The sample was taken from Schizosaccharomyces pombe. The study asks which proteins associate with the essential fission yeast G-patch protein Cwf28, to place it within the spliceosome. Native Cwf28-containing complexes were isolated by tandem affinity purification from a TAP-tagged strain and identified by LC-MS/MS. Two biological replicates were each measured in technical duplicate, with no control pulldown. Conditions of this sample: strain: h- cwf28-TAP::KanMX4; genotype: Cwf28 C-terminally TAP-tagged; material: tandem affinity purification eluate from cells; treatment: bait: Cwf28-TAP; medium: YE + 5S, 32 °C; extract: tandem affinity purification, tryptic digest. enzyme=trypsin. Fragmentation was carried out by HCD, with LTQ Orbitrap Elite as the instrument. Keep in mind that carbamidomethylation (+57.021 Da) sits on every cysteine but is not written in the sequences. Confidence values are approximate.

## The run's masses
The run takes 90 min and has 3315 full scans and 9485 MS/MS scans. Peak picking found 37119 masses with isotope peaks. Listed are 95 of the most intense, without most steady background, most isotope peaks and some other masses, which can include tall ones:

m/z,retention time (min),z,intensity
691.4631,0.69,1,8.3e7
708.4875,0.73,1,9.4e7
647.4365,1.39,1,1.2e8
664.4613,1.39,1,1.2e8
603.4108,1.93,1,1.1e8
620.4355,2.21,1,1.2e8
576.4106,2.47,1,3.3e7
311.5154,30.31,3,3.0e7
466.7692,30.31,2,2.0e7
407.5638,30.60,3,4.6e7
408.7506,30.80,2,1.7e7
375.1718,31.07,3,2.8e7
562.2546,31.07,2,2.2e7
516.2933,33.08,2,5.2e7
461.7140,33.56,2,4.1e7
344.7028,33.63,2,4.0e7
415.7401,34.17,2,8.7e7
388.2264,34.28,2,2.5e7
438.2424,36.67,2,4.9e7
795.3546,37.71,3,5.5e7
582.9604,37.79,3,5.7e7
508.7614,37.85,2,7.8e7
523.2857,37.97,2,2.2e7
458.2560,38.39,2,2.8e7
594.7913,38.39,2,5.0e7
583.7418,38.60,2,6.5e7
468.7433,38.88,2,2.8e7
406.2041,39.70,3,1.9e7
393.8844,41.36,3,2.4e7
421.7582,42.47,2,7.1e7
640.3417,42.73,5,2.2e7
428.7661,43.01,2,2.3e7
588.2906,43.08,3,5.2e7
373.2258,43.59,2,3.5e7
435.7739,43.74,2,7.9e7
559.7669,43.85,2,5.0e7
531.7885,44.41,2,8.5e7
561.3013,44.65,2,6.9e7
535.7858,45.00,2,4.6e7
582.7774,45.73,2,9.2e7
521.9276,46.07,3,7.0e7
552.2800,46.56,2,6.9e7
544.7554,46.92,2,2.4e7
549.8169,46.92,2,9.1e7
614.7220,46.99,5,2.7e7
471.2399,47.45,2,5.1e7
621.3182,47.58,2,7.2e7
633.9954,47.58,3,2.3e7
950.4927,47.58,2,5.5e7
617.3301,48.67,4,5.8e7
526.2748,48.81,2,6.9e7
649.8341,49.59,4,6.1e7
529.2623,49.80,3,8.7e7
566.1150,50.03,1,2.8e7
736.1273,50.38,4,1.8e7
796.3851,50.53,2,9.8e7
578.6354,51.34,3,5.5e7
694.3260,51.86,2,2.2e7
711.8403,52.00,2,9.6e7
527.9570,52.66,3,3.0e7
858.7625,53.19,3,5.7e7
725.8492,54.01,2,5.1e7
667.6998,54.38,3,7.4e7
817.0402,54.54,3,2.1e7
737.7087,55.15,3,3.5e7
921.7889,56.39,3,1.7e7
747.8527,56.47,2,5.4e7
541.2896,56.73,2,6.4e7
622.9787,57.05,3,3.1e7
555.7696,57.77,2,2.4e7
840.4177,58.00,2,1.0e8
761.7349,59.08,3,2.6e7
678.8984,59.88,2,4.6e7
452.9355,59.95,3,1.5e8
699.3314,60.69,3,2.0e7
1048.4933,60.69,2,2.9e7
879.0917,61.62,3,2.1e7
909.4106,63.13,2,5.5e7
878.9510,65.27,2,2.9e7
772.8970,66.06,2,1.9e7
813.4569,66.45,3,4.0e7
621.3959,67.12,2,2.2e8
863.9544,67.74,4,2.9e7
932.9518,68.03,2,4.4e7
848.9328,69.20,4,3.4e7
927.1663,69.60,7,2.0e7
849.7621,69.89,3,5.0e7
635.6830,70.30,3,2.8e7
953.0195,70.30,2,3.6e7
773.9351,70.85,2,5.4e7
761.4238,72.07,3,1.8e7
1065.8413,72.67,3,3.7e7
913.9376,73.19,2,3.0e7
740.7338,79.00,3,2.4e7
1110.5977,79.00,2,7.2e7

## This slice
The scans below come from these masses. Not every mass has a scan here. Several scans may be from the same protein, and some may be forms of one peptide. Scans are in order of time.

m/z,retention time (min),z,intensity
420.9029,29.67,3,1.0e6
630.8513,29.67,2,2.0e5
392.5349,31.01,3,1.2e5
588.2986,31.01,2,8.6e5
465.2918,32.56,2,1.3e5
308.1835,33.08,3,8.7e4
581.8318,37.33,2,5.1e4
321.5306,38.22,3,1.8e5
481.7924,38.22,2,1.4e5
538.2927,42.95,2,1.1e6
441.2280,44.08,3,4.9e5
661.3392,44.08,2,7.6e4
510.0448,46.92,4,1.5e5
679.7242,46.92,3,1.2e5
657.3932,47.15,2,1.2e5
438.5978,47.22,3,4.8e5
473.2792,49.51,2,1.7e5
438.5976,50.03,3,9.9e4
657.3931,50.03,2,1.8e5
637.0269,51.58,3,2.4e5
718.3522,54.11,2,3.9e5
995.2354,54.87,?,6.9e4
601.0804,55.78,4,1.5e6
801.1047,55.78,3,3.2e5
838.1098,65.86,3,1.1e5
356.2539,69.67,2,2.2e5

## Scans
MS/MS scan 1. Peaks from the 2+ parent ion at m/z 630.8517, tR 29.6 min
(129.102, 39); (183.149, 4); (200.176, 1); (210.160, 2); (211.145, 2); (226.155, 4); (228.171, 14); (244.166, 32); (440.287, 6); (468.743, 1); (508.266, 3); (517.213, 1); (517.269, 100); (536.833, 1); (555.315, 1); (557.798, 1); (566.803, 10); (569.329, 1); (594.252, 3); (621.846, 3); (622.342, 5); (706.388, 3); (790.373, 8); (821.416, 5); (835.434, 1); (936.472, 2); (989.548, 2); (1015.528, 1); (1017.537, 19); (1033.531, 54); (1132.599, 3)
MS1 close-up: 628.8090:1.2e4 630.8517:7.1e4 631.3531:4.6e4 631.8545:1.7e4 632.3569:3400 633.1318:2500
Sequence: KVPTEHEPVPK, confident, 99%
Protein: Large ribosomal subunit protein eL20A (rpl2001, P0CT68)
Annotation:
517.269  y9^2
1033.531  y9
129.102  y1-H2O
244.166  y2
1017.537  b9
228.171  b2
566.803  y10^2
440.287  y4
622.342  parent-NH3^2
821.416  b7
226.155  y2-H2O
508.266  y9-H2O^2
621.846  parent-H2O^2
1132.599  y10
706.388  y6
594.252  PTEHE internal
210.160  b2-H2O
936.472  y8
989.548  a9
211.145  b2-NH3
555.315  b5
557.798  b10^2
569.329  y5
835.434  y7
1015.528  y9-H2O
200.176  a2
468.743  y8^2

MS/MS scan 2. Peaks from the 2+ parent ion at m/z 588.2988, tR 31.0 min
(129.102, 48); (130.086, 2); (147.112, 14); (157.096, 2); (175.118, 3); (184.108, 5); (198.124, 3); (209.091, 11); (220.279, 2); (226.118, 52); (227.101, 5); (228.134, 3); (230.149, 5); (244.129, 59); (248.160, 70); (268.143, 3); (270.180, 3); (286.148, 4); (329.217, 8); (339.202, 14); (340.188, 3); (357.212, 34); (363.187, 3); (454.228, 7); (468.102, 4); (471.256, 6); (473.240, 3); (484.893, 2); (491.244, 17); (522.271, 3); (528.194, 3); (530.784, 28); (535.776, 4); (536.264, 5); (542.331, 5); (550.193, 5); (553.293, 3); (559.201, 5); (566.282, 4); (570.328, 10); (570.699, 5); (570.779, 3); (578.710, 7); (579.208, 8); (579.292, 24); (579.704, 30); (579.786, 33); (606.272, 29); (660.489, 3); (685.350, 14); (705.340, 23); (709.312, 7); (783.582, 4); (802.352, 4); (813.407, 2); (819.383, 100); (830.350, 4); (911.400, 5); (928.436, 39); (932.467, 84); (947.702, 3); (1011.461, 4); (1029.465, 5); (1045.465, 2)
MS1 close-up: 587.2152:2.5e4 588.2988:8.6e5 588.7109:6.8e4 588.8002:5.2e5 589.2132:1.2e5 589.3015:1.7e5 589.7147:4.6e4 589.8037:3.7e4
Sequence: DKINVDQDTK, confident, 99%
Protein: Small ribosomal subunit protein eS17B (rps1702, Q9P7J6)
Annotation:
819.383  y7
932.467  y8
248.160  y2
244.129  b2
226.118  b2-H2O
129.102  y1-H2O
928.436  b8
357.212  b3
579.786  parent-NH3^2
606.272  y5
530.784  y9^2
579.292  parent-H2O^2
705.340  y6
491.244  y4
339.202  b3-H2O
147.112  y1
685.350  b6
570.328  b5
329.217  a3
454.228  b4-NH3
471.256  b4
911.400  b8-NH3
542.331  a5
230.149  y2-H2O
227.101  b2-NH3
802.352  y7-NH3
363.187  y3
522.271  y9-NH3^2
340.188  b3-NH3
553.293  b5-NH3
473.240  y4-H2O
228.134  IN internal
130.086  y1-NH3
813.407  b7

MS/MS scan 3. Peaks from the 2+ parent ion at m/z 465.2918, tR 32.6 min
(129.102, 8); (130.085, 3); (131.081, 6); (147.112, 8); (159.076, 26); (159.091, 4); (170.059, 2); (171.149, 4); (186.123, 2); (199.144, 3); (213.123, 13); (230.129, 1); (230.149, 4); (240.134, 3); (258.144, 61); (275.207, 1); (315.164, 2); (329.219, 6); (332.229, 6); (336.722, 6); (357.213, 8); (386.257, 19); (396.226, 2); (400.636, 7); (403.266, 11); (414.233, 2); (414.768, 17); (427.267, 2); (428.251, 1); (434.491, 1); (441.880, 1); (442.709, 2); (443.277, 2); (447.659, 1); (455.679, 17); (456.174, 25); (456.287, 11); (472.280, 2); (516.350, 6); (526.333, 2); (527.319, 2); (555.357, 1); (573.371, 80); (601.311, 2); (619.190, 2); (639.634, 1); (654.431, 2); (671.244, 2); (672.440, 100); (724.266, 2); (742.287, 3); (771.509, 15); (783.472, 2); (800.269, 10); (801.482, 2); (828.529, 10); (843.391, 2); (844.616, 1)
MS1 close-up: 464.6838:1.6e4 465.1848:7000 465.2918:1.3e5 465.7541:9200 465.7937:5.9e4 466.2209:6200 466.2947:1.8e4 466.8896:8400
Sequence: TGVVGLAGKK, confident, 99%
Protein: Large ribosomal subunit protein eL20A (rpl2001, P0CT68)
Annotation:
672.440  y7
573.371  y6
258.144  b3
159.076  b2
386.257  y8^2
414.768  y9^2
771.509  y8
403.266  y4
456.287  parent-H2O^2
828.529  y9
357.213  b4
147.112  y1
129.102  y1-H2O
329.219  a4
516.350  y5
332.229  y3
336.722  y7^2
131.081  a2
230.149  a3
171.149  VV-CO internal
240.134  b3-H2O
199.144  VV internal
130.085  y1-NH3
527.319  b6
186.123  GK internal
414.233  b5
783.472  b9
396.226  b5-H2O
275.207  y2

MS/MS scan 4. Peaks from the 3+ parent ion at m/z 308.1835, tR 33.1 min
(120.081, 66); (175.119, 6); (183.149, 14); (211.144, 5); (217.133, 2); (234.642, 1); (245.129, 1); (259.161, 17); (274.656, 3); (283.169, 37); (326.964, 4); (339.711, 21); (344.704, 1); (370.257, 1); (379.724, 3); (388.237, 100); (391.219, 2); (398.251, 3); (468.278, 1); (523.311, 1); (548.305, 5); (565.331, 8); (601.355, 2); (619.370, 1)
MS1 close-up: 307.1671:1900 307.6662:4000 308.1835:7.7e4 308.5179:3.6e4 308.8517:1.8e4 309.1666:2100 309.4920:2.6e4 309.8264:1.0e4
Sequence: FPLPHRR, confident, 99%
Protein: Large ribosomal subunit protein eL20A (rpl2001, P0CT68)
Annotation:
388.237  y6^2
120.081  immonium F
283.169  y4^2
339.711  y5^2
259.161  y6^3
183.149  PL-CO internal
565.331  y4
175.119  y1
211.144  PL internal
548.305  y4-NH3
379.724  y6-NH3^2
274.656  y4-NH3^2
217.133  a2
601.355  PLPHR internal
391.219  PHR internal
234.642  y3^2
468.278  y3
245.129  b2

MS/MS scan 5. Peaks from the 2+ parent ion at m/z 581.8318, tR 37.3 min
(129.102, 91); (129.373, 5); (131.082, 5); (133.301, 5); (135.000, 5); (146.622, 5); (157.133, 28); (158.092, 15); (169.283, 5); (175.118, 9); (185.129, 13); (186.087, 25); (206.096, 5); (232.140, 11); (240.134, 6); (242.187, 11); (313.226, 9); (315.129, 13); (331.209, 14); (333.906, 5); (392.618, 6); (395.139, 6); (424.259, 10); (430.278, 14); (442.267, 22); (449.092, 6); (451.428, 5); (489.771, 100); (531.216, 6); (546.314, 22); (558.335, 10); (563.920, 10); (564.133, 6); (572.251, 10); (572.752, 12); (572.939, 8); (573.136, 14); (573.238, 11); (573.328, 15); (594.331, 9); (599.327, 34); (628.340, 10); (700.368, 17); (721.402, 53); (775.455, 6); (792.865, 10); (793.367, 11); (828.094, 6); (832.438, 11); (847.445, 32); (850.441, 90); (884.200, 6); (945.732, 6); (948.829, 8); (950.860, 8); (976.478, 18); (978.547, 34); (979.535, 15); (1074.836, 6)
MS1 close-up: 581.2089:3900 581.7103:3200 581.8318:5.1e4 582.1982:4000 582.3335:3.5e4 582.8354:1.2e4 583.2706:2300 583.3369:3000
Sequence: ALKEYQVVGR, confident, 99%
Protein: Large ribosomal subunit protein eL20A (rpl2001, P0CT68)
Annotation:
489.771  y8^2
850.441  y7
721.402  y6
978.547  y8
157.133  a2
442.267  b4
546.314  y9^2
158.092  y1-NH3
430.278  y4
331.209  y3
185.129  b2
242.187  LK internal
232.140  y2
832.438  y7-H2O
558.335  y5
424.259  b4-H2O
313.226  b3
175.118  y1

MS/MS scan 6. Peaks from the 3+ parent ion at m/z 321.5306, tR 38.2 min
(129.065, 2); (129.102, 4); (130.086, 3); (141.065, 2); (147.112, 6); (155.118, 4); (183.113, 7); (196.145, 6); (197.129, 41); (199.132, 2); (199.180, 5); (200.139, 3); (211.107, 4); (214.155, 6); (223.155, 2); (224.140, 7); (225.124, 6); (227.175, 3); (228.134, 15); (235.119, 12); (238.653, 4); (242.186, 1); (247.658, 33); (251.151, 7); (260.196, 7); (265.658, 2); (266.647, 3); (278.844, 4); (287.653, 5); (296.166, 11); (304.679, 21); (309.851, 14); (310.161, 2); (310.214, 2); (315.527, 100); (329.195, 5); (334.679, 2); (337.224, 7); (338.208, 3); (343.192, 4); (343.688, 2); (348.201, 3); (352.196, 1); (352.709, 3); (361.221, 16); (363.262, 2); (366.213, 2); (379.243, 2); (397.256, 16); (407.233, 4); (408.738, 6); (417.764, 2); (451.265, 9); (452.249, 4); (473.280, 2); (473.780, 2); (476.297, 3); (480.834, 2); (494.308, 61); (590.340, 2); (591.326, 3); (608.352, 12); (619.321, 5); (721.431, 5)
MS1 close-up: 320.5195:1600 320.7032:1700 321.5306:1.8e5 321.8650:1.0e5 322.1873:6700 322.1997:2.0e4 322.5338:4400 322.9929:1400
Sequence: QLLNPHLK, confident, 99%
Protein: Large ribosomal subunit protein eL20A (rpl2001, P0CT68)
Annotation:
315.527  parent-H2O^3
494.308  y4
247.658  y4^2
304.679  y5^2
361.221  y6^2
397.256  y3
228.134  LN internal
235.119  PH internal
608.352  y5
296.166  y5-NH3^2
451.265  b4-H2O
337.224  b3-H2O
224.140  b2-H2O
260.196  y2
251.151  HL internal
147.112  y1
225.124  b2-NH3
214.155  a2
408.738  b7^2
199.180  LL-CO internal
721.431  y6
343.192  b6-H2O^2
452.249  b4-NH3
129.102  y1-H2O
278.844  y7^3
200.139  LN-CO internal
338.208  b3-NH3
352.709  y6-NH3^2
348.201  PHL internal
591.326  y5-NH3
130.086  y1-NH3
227.175  LL internal
476.297  y4-H2O
199.132  y3^2
343.688  b6-NH3^2
417.764  y7^2
223.155  HL-CO internal
379.243  y3-H2O
242.186  y2-H2O
352.196  b6^2

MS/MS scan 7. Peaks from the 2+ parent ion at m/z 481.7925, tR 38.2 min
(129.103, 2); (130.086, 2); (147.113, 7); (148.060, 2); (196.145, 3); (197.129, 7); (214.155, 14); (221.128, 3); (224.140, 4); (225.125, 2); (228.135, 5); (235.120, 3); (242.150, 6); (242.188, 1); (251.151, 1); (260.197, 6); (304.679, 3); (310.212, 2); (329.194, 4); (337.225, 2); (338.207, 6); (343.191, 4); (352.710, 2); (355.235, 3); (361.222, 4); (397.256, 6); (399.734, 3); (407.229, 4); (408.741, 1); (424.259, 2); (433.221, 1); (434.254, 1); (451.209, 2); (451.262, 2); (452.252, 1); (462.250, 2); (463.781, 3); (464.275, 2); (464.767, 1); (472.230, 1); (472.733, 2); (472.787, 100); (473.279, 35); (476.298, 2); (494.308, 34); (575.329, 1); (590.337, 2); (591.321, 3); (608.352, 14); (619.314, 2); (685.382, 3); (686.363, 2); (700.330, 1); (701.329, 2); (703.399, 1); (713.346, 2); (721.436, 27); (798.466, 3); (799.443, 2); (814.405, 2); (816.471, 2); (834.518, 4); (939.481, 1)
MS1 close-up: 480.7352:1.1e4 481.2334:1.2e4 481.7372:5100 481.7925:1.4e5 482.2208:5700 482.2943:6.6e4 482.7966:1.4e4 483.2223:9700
The same neutral mass as scan 6, at another charge and at about the same time. The peaks in common include that scan's y1, y2, y3, y4, y5, y5^2, y6 and y6^2.
Sequence: QLLNPHLK, confident, 99%
Protein: Large ribosomal subunit protein eL20A (rpl2001, P0CT68)
Annotation:
472.787  parent-H2O^2
473.279  parent-NH3^2
494.308  y4
721.436  y6
214.155  a2
608.352  y5
147.113  y1
338.207  b3-NH3
242.150  b2
397.256  y3
260.197  y2
228.135  LN internal
224.140  b2-H2O
361.222  y6^2
834.518  y7
343.191  b6-H2O^2
235.120  PH internal
591.321  y5-NH3
685.382  b6-H2O
399.734  b7-H2O^2
355.235  b3
304.679  y5^2
798.466  b7-H2O
686.363  b6-NH3
225.125  b2-NH3
451.262  b4-H2O
799.443  b7-NH3
130.086  y1-NH3
129.103  y1-H2O
352.710  y6-NH3^2
476.298  y4-H2O
337.225  b3-H2O
816.471  b7
452.252  b4-NH3
408.741  b7^2
251.151  HL internal
242.188  y2-H2O

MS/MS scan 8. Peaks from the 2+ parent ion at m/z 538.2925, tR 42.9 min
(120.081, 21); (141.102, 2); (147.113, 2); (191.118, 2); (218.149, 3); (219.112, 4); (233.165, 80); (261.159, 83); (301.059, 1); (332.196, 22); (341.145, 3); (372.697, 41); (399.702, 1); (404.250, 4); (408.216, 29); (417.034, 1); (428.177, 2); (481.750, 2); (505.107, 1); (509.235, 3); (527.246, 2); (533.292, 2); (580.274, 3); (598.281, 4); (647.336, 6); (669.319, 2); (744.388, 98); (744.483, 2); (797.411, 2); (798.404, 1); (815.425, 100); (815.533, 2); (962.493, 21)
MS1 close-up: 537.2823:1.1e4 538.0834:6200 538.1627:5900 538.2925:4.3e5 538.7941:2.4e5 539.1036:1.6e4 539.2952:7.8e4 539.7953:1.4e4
Sequence: LFAPNESVAK, confident, 99%
Protein: Large ribosomal subunit protein eL20A (rpl2001, P0CT68)
Annotation:
815.425  y8
744.388  y7
261.159  b2
233.165  a2
372.697  y7^2
408.216  y8^2
332.196  b3
120.081  immonium F
962.493  y9
647.336  y6
598.281  PNESVA internal
219.112  FA internal
404.250  y4
341.145  PNE internal
218.149  y2
191.118  FA-CO internal
481.750  y9^2
533.292  y5
147.113  y1
797.411  y8-H2O
527.246  PNESV internal
428.177  PNES internal
399.702  y8-NH3^2
798.404  y8-NH3

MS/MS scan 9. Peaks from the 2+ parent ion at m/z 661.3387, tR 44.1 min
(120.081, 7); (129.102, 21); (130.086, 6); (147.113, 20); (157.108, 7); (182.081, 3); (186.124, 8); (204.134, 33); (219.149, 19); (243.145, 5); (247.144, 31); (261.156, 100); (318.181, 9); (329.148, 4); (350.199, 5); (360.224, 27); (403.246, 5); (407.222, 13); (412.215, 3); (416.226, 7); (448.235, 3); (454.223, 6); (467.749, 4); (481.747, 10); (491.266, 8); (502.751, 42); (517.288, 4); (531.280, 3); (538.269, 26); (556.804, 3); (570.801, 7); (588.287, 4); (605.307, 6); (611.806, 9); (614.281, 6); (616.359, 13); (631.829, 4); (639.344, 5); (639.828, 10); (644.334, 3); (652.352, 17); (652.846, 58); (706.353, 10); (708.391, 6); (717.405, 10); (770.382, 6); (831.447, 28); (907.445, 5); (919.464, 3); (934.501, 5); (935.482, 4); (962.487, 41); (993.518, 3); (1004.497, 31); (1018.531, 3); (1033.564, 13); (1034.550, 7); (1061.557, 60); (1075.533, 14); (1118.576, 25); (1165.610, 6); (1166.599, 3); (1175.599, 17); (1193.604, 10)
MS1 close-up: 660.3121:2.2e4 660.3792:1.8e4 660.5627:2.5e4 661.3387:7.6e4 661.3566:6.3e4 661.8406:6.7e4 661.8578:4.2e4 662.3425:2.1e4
Sequence: VFAPHRPSTFY, confident, 99%
Protein: Large ribosomal subunit protein eL20A (rpl2001, P0CT68)
Annotation:
502.751  y8^2
1004.497  y8
247.144  b2
538.269  y9^2
219.149  a2
1075.533  y9
318.181  b3
611.806  y10^2
120.081  immonium F
570.801  b10^2
770.382  y6
708.391  b6
454.223  y7^2
614.281  y5
907.445  y7
329.148  y2
182.081  y1
993.518  b9
Looks chimeric with: RFVNVTNMVGGK/2 at m/z 661.36, with y1 147.113, y2 204.134, y3 261.156, y4 360.224, b3 403.246, y5 491.266, b4 517.288, y6 605.307, b5 616.359, y7 706.353, b6 717.405, b7 831.447, y9 919.464, b8 962.487, y10 1018.531, b9 1061.557, b10 1118.576, y11 1165.610, b11 1175.599

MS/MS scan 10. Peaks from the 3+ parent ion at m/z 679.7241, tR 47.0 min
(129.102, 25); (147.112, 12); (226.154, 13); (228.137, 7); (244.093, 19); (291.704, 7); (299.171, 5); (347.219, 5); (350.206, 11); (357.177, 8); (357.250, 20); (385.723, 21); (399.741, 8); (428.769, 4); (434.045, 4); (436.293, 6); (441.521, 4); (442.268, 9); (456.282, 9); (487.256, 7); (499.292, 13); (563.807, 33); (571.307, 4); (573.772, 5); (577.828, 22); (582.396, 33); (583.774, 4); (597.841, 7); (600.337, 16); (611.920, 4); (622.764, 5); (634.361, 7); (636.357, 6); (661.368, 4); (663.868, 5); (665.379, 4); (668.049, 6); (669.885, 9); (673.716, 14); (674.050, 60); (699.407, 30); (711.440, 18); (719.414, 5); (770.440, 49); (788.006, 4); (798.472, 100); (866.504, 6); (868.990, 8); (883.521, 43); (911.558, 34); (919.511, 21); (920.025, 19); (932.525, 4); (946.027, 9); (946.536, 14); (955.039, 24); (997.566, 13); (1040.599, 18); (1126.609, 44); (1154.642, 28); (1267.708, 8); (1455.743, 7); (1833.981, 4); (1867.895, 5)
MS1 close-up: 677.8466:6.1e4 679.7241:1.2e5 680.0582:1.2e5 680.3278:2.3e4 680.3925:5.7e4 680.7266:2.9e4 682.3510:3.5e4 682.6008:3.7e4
Sequence: KATGEIVAINEISEPKPLK, confident, 99%
Protein: Large ribosomal subunit protein eL20A (rpl2001, P0CT68)
Annotation:
798.472  y7
674.050  parent-NH3^3
770.440  b8
1126.609  b11
883.521  b9
911.558  y8
582.396  y5
563.807  b11^2
699.407  b7
1154.642  y10
129.102  y1-H2O
955.039  y18^2
577.828  y10^2
919.511  y17^2
385.723  b8^2
357.250  y3
244.093  NE internal
1040.599  y9
711.440  y6
600.337  b6
673.716  parent-H2O^3
946.536  y18-NH3^2
226.154  PK internal
997.566  b10
499.292  b10^2
147.112  y1
350.206  b7^2
669.885  y12^2
442.268  b9^2
456.282  y8^2
946.027  b18^2
399.741  y7^2
1267.708  y11
357.177  INE internal
868.990  y16^2
634.361  y11^2
291.704  y5^2
487.256  b5
1455.743  b14
228.137  IN internal
436.293  PKPL internal
866.504  b9-NH3
347.219  y6-H2O^2
719.414  y13^2
663.868  b13^2
299.171  AIN internal
661.368  y12-NH3^2

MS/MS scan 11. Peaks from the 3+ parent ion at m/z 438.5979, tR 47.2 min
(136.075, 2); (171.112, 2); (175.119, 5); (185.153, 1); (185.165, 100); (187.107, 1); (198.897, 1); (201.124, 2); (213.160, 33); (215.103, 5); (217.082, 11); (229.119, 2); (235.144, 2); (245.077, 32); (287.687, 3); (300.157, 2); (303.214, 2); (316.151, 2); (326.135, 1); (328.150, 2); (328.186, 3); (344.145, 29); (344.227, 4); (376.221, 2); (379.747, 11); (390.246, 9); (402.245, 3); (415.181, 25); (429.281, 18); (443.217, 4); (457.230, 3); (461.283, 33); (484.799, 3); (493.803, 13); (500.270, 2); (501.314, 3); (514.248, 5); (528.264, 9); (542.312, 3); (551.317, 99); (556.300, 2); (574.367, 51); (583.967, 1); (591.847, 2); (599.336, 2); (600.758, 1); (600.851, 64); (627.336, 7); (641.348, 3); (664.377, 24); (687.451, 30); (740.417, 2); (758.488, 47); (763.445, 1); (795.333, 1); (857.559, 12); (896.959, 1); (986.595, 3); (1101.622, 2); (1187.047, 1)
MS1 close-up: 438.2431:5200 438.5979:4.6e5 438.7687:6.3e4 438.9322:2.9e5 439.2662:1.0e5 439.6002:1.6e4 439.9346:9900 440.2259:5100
Sequence: IVDEVAIIASKR, confident, 99%
Protein: Small ribosomal subunit protein eS17B (rps1702, Q9P7J6) (or a close relative)
Annotation:
185.165  a2
551.317  y10^2
600.851  y11^2
574.367  y5
758.488  y7
213.160  b2
461.283  y4
245.077  DE internal
687.451  y6
344.145  VDE internal
415.181  DEVA internal
429.281  y8^2
493.803  y9^2
857.559  y8
379.747  y7^2
217.082  DE-CO internal
390.246  y3
627.336  b6
175.119  y1
215.103  VD internal
344.227  y6^2
287.687  y5^2
986.595  y9
328.186  b3
484.799  y9-H2O^2
457.230  b4
542.312  y10-H2O^2
591.847  y11-H2O^2
556.300  b5
300.157  EVA internal
171.112  VA internal
1101.622  y10
740.417  b7
303.214  y2
201.124  EV-CO internal
229.119  EV internal
599.336  a6
187.107  VD-CO internal
326.135  VDE-H2O internal
Looks chimeric with: LVYVLNR/2 at m/z 438.77, with b3 376.221, y3 402.245, y4 501.314, y5 664.377, y6 763.445

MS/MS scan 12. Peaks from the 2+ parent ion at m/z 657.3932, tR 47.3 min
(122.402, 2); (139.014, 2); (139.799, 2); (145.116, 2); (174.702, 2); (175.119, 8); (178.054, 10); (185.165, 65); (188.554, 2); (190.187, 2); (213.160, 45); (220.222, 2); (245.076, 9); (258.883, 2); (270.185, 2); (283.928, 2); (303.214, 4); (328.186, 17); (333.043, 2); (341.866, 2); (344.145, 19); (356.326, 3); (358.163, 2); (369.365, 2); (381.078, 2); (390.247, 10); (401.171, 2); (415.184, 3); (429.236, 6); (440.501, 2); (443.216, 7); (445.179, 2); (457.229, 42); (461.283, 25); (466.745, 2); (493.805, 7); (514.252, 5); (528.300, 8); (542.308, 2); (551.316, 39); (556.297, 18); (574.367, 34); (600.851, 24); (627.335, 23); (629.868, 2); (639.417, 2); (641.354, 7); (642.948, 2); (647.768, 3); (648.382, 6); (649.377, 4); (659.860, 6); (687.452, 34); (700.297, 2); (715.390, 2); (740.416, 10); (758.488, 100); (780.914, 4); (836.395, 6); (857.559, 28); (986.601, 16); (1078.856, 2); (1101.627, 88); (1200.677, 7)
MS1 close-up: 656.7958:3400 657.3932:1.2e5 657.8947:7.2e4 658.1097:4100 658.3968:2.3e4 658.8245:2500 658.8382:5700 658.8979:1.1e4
Same neutral mass as scan 11, in a different charge state and at about the same time. The peaks in common include that scan's y6, y7, y8, y9, y9^2, y10, y10^2 and y11^2.
Sequence: IVDEVAIIASKR, confident, 99%
Protein: Small ribosomal subunit protein eS17B (rps1702, Q9P7J6) (or a close relative)
Annotation:
758.488  y7
1101.627  y10
185.165  a2
213.160  b2
457.229  b4
551.316  y10^2
574.367  y5
687.452  y6
857.559  y8
461.283  y4
600.851  y11^2
627.335  b6
344.145  VDE internal
556.297  b5
328.186  b3
986.601  y9
740.416  b7
390.247  y3
245.076  DE internal
175.119  y1
528.300  a5
443.216  VDEV internal
493.805  y9^2
429.236  a4
648.382  parent-H2O^2
303.214  y2
415.184  DEVA internal
542.308  y10-H2O^2

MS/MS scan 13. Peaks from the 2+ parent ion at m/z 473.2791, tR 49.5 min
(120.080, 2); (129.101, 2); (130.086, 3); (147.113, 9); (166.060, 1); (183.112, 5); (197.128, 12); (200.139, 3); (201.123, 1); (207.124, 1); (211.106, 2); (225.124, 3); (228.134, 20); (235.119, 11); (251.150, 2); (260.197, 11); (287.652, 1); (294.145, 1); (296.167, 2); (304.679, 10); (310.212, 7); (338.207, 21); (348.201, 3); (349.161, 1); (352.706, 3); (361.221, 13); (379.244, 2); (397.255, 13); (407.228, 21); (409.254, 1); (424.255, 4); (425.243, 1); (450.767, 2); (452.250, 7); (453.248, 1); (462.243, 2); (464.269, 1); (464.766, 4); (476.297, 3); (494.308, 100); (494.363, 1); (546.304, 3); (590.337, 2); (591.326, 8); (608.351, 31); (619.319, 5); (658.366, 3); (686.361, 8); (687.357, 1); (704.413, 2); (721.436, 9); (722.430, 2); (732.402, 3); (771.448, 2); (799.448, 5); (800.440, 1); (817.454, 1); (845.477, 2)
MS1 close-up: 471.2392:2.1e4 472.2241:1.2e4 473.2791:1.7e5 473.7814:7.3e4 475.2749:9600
Against scan 6, this peptide measures about 17.03 Da lighter. Shared peaks include that scan's y1, y2, y3, y4, y5, y5^2, y6 and y6^2.
Sequence: (-17.03)-QLLNPHLK, confident, 99%
Protein: Large ribosomal subunit protein eL20A (rpl2001, P0CT68)
Annotation:
494.308  y4
608.351  y5
338.207  b3
228.134  LN internal
361.221  y6^2
397.255  y3
197.128  a2
260.197  y2
235.119  PH internal
304.679  y5^2
147.113  y1
721.436  y6
686.361  b6
591.326  y5-NH3
310.212  a3
452.250  b4
799.448  b7
464.766  parent-NH3^2
424.255  a4
476.297  y4-H2O
658.366  a6
348.201  PHL internal
225.124  b2
200.139  LN-CO internal
352.706  y6-NH3^2
130.086  y1-NH3
251.150  HL internal
296.167  y5-NH3^2
704.413  y6-NH3
771.448  a7
129.101  y1-H2O
379.244  y3-H2O
462.243  LNPH internal
349.161  NPH internal
464.269  parent-H2O^2
207.124  PH-CO internal
409.254  y7-NH3^2

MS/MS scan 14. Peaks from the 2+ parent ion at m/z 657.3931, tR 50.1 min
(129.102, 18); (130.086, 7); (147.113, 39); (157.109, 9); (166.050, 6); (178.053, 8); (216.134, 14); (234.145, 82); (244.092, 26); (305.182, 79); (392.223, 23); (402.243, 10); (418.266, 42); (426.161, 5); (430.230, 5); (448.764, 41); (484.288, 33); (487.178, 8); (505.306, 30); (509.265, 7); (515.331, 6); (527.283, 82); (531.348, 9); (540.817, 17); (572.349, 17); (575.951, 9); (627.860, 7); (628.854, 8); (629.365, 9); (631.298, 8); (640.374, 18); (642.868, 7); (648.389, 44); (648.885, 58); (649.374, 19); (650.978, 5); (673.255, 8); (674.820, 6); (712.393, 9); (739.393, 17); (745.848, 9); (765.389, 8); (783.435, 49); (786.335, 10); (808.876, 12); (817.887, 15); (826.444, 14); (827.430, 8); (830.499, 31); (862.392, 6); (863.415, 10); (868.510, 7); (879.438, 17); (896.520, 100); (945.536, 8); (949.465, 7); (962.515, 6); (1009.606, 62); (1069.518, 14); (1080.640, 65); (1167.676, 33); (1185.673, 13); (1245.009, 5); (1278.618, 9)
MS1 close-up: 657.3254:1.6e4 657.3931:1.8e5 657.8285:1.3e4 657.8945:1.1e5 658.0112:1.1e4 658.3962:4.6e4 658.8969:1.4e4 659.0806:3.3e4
Sequence: RIVDEVAIIASK, confident, 99%
Protein: Small ribosomal subunit protein eS17B (rps1702, Q9P7J6) (or a close relative)
Annotation:
896.520  b8
234.145  y2
305.182  y3
1080.640  b10
1009.606  b9
648.885  parent-NH3^2
783.435  b7
648.389  parent-H2O^2
418.266  y4
448.764  b8^2
147.113  y1
1167.676  b11
484.288  b4
830.499  y8
505.306  b9^2
392.223  b7^2
129.102  y1-H2O
216.134  y2-H2O
712.393  b6
531.348  y5
130.086  y1-NH3

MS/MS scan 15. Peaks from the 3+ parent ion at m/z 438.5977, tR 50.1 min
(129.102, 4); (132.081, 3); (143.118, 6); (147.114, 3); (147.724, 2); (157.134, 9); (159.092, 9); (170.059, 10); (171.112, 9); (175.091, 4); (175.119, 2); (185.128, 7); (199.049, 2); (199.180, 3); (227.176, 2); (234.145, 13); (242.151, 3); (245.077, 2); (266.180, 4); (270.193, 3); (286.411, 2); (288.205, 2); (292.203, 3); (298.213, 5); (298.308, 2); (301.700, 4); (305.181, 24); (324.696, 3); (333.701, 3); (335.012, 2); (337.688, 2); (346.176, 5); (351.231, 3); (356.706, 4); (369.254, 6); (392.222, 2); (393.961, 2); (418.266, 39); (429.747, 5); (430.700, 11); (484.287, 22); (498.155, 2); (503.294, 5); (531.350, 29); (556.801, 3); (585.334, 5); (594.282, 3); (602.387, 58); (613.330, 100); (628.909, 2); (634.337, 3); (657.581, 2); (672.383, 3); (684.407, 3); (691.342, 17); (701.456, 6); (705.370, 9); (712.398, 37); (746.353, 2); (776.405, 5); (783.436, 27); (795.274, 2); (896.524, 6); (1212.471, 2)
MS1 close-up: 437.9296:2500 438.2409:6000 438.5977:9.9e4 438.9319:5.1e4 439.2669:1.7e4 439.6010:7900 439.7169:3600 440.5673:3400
Same neutral mass as scan 14, at another charge and at about the same time. The peaks in common include scan 14's b7, b7^2, b8, y1, y2, y3, y4 and y5.
Sequence: RIVDEVAIIASK, confident, 99%
Protein: Small ribosomal subunit protein eS17B (rps1702, Q9P7J6) (or a close relative)
Annotation:
613.330  b5
602.387  y6
418.266  y4
712.398  b6
531.350  y5
783.436  b7
305.181  y3
484.287  b4
234.145  y2
157.134  AI-CO internal
171.112  VA internal
185.128  AI internal
896.524  b8
143.118  VA-CO internal
701.456  y7
298.213  AII internal
585.334  a5
356.706  b6^2
301.700  y6^2
266.180  y5^2
129.102  y1-H2O
147.114  y1
351.231  y7^2
199.180  II-CO internal
684.407  a6
270.193  b2
227.176  II internal
392.222  b7^2
245.077  DE internal

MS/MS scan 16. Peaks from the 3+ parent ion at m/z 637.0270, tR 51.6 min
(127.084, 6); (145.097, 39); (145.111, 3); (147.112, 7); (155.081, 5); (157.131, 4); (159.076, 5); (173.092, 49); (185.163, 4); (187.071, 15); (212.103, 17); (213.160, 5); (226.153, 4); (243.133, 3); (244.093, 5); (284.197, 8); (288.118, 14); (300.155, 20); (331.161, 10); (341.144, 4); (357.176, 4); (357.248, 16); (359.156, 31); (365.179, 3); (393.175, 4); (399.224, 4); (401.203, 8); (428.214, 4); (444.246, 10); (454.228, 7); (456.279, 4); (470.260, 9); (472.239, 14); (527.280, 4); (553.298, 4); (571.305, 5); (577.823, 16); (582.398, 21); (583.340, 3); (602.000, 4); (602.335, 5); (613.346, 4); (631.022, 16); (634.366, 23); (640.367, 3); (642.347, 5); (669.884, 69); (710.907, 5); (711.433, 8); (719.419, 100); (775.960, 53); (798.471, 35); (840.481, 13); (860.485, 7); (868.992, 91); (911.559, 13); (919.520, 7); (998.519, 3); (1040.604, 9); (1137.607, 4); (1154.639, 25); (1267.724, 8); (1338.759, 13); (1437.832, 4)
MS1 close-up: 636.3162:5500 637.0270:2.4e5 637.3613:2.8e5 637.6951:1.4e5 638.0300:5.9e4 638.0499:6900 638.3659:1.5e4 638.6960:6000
Relative to scan 10, the neutral mass is about 128.09 Da lighter. Shared peaks include scan 10's y10, y10^2, y11, y11^2, y12^2, y13^2, y16^2 and y17^2. Shifted by that mass: that scan's b5 to 359.156 (b4 here), b6 to 472.239 (b5 here), b7 to 571.305 (b6 here), b8 to 642.347 (b7 here), b11 to 998.519 (b10 here).
Sequence: ATGEIVAINEISEPKPLK, confident, 99%
Protein: Large ribosomal subunit protein eL20A (rpl2001, P0CT68)
Annotation:
719.419  y13^2
868.992  y16^2
669.884  y12^2
775.960  y14^2
173.092  b2
145.097  a2
798.471  y7
359.156  b4
1154.639  y10
634.366  y11^2
582.398  y5
300.155  GEI internal
212.103  b3-H2O
577.823  y10^2
631.022  parent-H2O^3
357.248  y3
187.071  GE internal
288.118  TGE internal
472.239  b5
911.559  y8
840.481  y15^2
1338.759  y12
444.246  a5
331.161  a4
470.260  INEI internal
1040.604  y9
711.433  y6
1267.724  y11
401.203  TGEI internal
284.197  IVA internal
860.485  y16-NH3^2
147.112  y1
919.520  y17^2
454.228  b5-H2O
155.081  b2-H2O
710.907  y13-NH3^2
571.305  b6
159.076  TG internal
642.347  b7
213.160  IV internal
244.093  NE internal
357.176  INE internal
399.224  GEIV internal
428.214  AINE internal
341.144  b4-H2O
185.163  IV-CO internal
456.279  y8^2
613.346  y17^3
553.298  b6-H2O
1437.832  y13
226.153  PK internal
1137.607  y10-NH3
998.519  b10
243.133  EI internal

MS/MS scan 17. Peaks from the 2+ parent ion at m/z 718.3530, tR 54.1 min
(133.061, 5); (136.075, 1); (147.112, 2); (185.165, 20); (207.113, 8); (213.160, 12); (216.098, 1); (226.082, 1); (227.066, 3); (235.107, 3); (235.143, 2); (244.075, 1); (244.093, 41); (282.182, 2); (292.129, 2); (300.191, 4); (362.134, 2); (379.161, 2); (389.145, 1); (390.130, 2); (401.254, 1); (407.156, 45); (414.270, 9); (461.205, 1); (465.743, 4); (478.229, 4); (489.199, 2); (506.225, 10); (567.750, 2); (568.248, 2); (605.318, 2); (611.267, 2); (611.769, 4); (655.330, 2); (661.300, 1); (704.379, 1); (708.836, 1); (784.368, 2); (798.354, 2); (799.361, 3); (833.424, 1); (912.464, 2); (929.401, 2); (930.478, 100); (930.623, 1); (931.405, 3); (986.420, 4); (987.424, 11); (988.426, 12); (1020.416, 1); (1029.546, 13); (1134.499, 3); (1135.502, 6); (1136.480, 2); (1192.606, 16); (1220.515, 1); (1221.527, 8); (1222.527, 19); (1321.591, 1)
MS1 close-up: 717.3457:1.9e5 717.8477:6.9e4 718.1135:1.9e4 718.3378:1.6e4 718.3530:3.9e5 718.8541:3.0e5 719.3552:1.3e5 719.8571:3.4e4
Sequence: DQYVPEVSELEK, confident, 99%
Protein: Small ribosomal subunit protein eS17B (rps1702, Q9P7J6)
Annotation:
930.478  y8
407.156  b3
244.093  b2
1192.606  y10
1029.546  y9
506.225  b4
478.229  a4
465.743  y8^2
227.066  b2-NH3
147.112  y1
605.318  y5
390.130  b3-NH3
489.199  b4-NH3
912.464  y8-H2O
655.330  PEVSEL internal
292.129  QY internal
379.161  a3
833.424  y7
136.075  immonium Y
704.379  y6
216.098  a2
226.082  b2-H2O
389.145  b3-H2O

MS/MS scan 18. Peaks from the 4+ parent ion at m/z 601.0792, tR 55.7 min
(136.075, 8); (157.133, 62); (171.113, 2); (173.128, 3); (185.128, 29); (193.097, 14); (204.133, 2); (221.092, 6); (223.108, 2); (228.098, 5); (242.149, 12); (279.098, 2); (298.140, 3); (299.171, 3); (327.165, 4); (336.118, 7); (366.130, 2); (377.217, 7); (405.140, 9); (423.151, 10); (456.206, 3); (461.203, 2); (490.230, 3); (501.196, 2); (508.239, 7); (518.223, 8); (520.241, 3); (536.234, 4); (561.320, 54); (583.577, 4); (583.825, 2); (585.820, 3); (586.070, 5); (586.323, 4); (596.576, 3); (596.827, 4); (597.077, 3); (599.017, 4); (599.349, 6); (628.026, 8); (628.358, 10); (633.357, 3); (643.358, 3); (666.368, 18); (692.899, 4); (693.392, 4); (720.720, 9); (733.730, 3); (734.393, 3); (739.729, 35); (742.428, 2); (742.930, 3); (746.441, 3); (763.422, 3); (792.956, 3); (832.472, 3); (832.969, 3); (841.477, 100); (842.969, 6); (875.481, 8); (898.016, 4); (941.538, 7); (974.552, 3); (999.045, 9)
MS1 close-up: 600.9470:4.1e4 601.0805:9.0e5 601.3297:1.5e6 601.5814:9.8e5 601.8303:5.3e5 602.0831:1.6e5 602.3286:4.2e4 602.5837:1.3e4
Sequence: ALGYDSIPTVVVAASRPERPFR, fairly confident, 90%
Protein: Small ribosomal subunit protein eS17B (rps1702, Q9P7J6)
Annotation:
841.477  y15^2
157.133  a2
561.320  y15^3
739.729  y20^3
185.128  b2
666.368  y18^3
193.097  GY-CO internal
242.149  b3
628.358  y17^3 iso1
423.151  GYDS internal
999.045  y18^2
720.720  y19^3
136.075  immonium Y
628.026  y17^3
336.118  GYD internal
941.538  y17^2
221.092  GY internal
599.349  y16^3 iso1
596.827  parent-NH3^4
599.017  y16^3
692.899  y12^2
898.016  y16^2
832.969  y15-NH3^2
597.077  parent-NH3^4 iso1
792.956  y14^2
520.241  b5
832.472  y15-H2O^2
742.930  y13^2 iso1
596.576  parent-H2O^4
643.358  y11^2
279.098  YD internal
366.130  YDS internal
742.428  y13^2
171.113  LG internal

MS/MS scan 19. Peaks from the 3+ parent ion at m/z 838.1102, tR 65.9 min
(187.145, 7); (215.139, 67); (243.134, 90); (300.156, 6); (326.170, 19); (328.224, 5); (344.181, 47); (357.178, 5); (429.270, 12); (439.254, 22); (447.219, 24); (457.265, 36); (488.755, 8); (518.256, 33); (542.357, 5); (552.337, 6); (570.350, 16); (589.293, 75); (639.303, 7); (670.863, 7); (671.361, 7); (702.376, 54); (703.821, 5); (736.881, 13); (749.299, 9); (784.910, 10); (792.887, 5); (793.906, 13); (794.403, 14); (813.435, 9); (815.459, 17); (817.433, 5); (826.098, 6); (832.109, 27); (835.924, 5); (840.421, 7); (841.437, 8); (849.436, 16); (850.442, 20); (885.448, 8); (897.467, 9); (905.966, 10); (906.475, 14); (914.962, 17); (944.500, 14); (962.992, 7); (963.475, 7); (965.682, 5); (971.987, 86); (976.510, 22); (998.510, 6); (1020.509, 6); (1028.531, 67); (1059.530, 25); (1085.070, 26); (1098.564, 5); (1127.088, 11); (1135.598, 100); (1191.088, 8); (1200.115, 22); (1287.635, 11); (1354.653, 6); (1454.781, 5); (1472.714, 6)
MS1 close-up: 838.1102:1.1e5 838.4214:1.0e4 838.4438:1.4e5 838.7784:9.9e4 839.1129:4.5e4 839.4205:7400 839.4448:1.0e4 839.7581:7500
Sequence: IETLINELNGKDIDELIAAGNEK, confident, 99%
Protein: Large ribosomal subunit protein P2A (rpp201, P08094)
Annotation:
1135.598  y21^2
243.134  b2
971.987  y18^2
589.293  y6
215.139  a2
1028.531  y19^2
702.376  y7
344.181  b3
457.265  b4
518.256  y5
832.109  parent-H2O^3
1085.070  y20^2
1059.530  y10
447.219  y4
439.254  b4-H2O
1200.115  y22^2
850.442  y16^2
326.170  b3-H2O
914.962  y17^2
815.459  y8
570.350  b5
849.436  b15^2
944.500  y9
794.403  y15^2 iso1
906.475  b16^2 iso1
736.881  y14^2
793.906  y15^2
429.270  a4
1127.088  y21-NH3^2
1287.635  y12
784.910  b14^2
905.966  b16^2
897.467  b16-NH3^2
813.435  b7
841.437  y16-H2O^2
840.421  b15-H2O^2
963.475  y18-NH3^2
552.337  b5-H2O
357.178  INE internal
328.224  TLI internal
542.357  a5

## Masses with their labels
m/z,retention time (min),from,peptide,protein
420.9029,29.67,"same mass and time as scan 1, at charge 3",KVPTEHEPVPK,rpl2001
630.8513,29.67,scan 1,KVPTEHEPVPK,rpl2001
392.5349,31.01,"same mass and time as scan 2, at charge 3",DKINVDQDTK,rps1702
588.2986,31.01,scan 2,DKINVDQDTK,rps1702
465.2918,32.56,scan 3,TGVVGLAGKK,rpl2001
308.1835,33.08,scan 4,FPLPHRR,rpl2001
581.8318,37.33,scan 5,ALKEYQVVGR,rpl2001
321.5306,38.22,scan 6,QLLNPHLK,rpl2001
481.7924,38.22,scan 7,QLLNPHLK,rpl2001
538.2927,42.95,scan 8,LFAPNESVAK,rpl2001
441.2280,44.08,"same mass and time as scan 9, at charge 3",VFAPHRPSTFY,rpl2001
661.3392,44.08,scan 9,VFAPHRPSTFY,rpl2001
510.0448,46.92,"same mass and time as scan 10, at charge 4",KATGEIVAINEISEPKPLK,rpl2001
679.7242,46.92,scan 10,KATGEIVAINEISEPKPLK,rpl2001
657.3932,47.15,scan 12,IVDEVAIIASKR,rps1702 (or a close relative)
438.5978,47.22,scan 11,IVDEVAIIASKR,rps1702 (or a close relative)
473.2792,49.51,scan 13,(-17.03)-QLLNPHLK,rpl2001
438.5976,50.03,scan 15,RIVDEVAIIASK,rps1702 (or a close relative)
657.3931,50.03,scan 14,RIVDEVAIIASK,rps1702 (or a close relative)
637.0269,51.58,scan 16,ATGEIVAINEISEPKPLK,rpl2001
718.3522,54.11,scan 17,DQYVPEVSELEK,rps1702
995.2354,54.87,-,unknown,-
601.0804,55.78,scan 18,ALGYDSIPTVVVAASRPERPFR,rps1702
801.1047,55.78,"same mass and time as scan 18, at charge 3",ALGYDSIPTVVVAASRPERPFR,rps1702
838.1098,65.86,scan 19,IETLINELNGKDIDELIAAGNEK,rpp201
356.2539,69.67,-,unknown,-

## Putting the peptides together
- Scans 1, 3, 4, 5, 6, 7, 8, 9, 10, 13 and 16: 9 peptides of Large ribosomal subunit protein eL20A (rpl2001, P0CT68). These scans cover residues 2-22, 28-37, 52-70 and 141-176 of its 176 residues.
- Scans 2, 11, 12, 14, 15, 17 and 18: 5 peptides of Small ribosomal subunit protein eS17B (rps1702, Q9P7J6). These scans cover residues 33-45, 82-103 and 108-129 of its 132 residues. 2 of the peptides could also come from a close relative.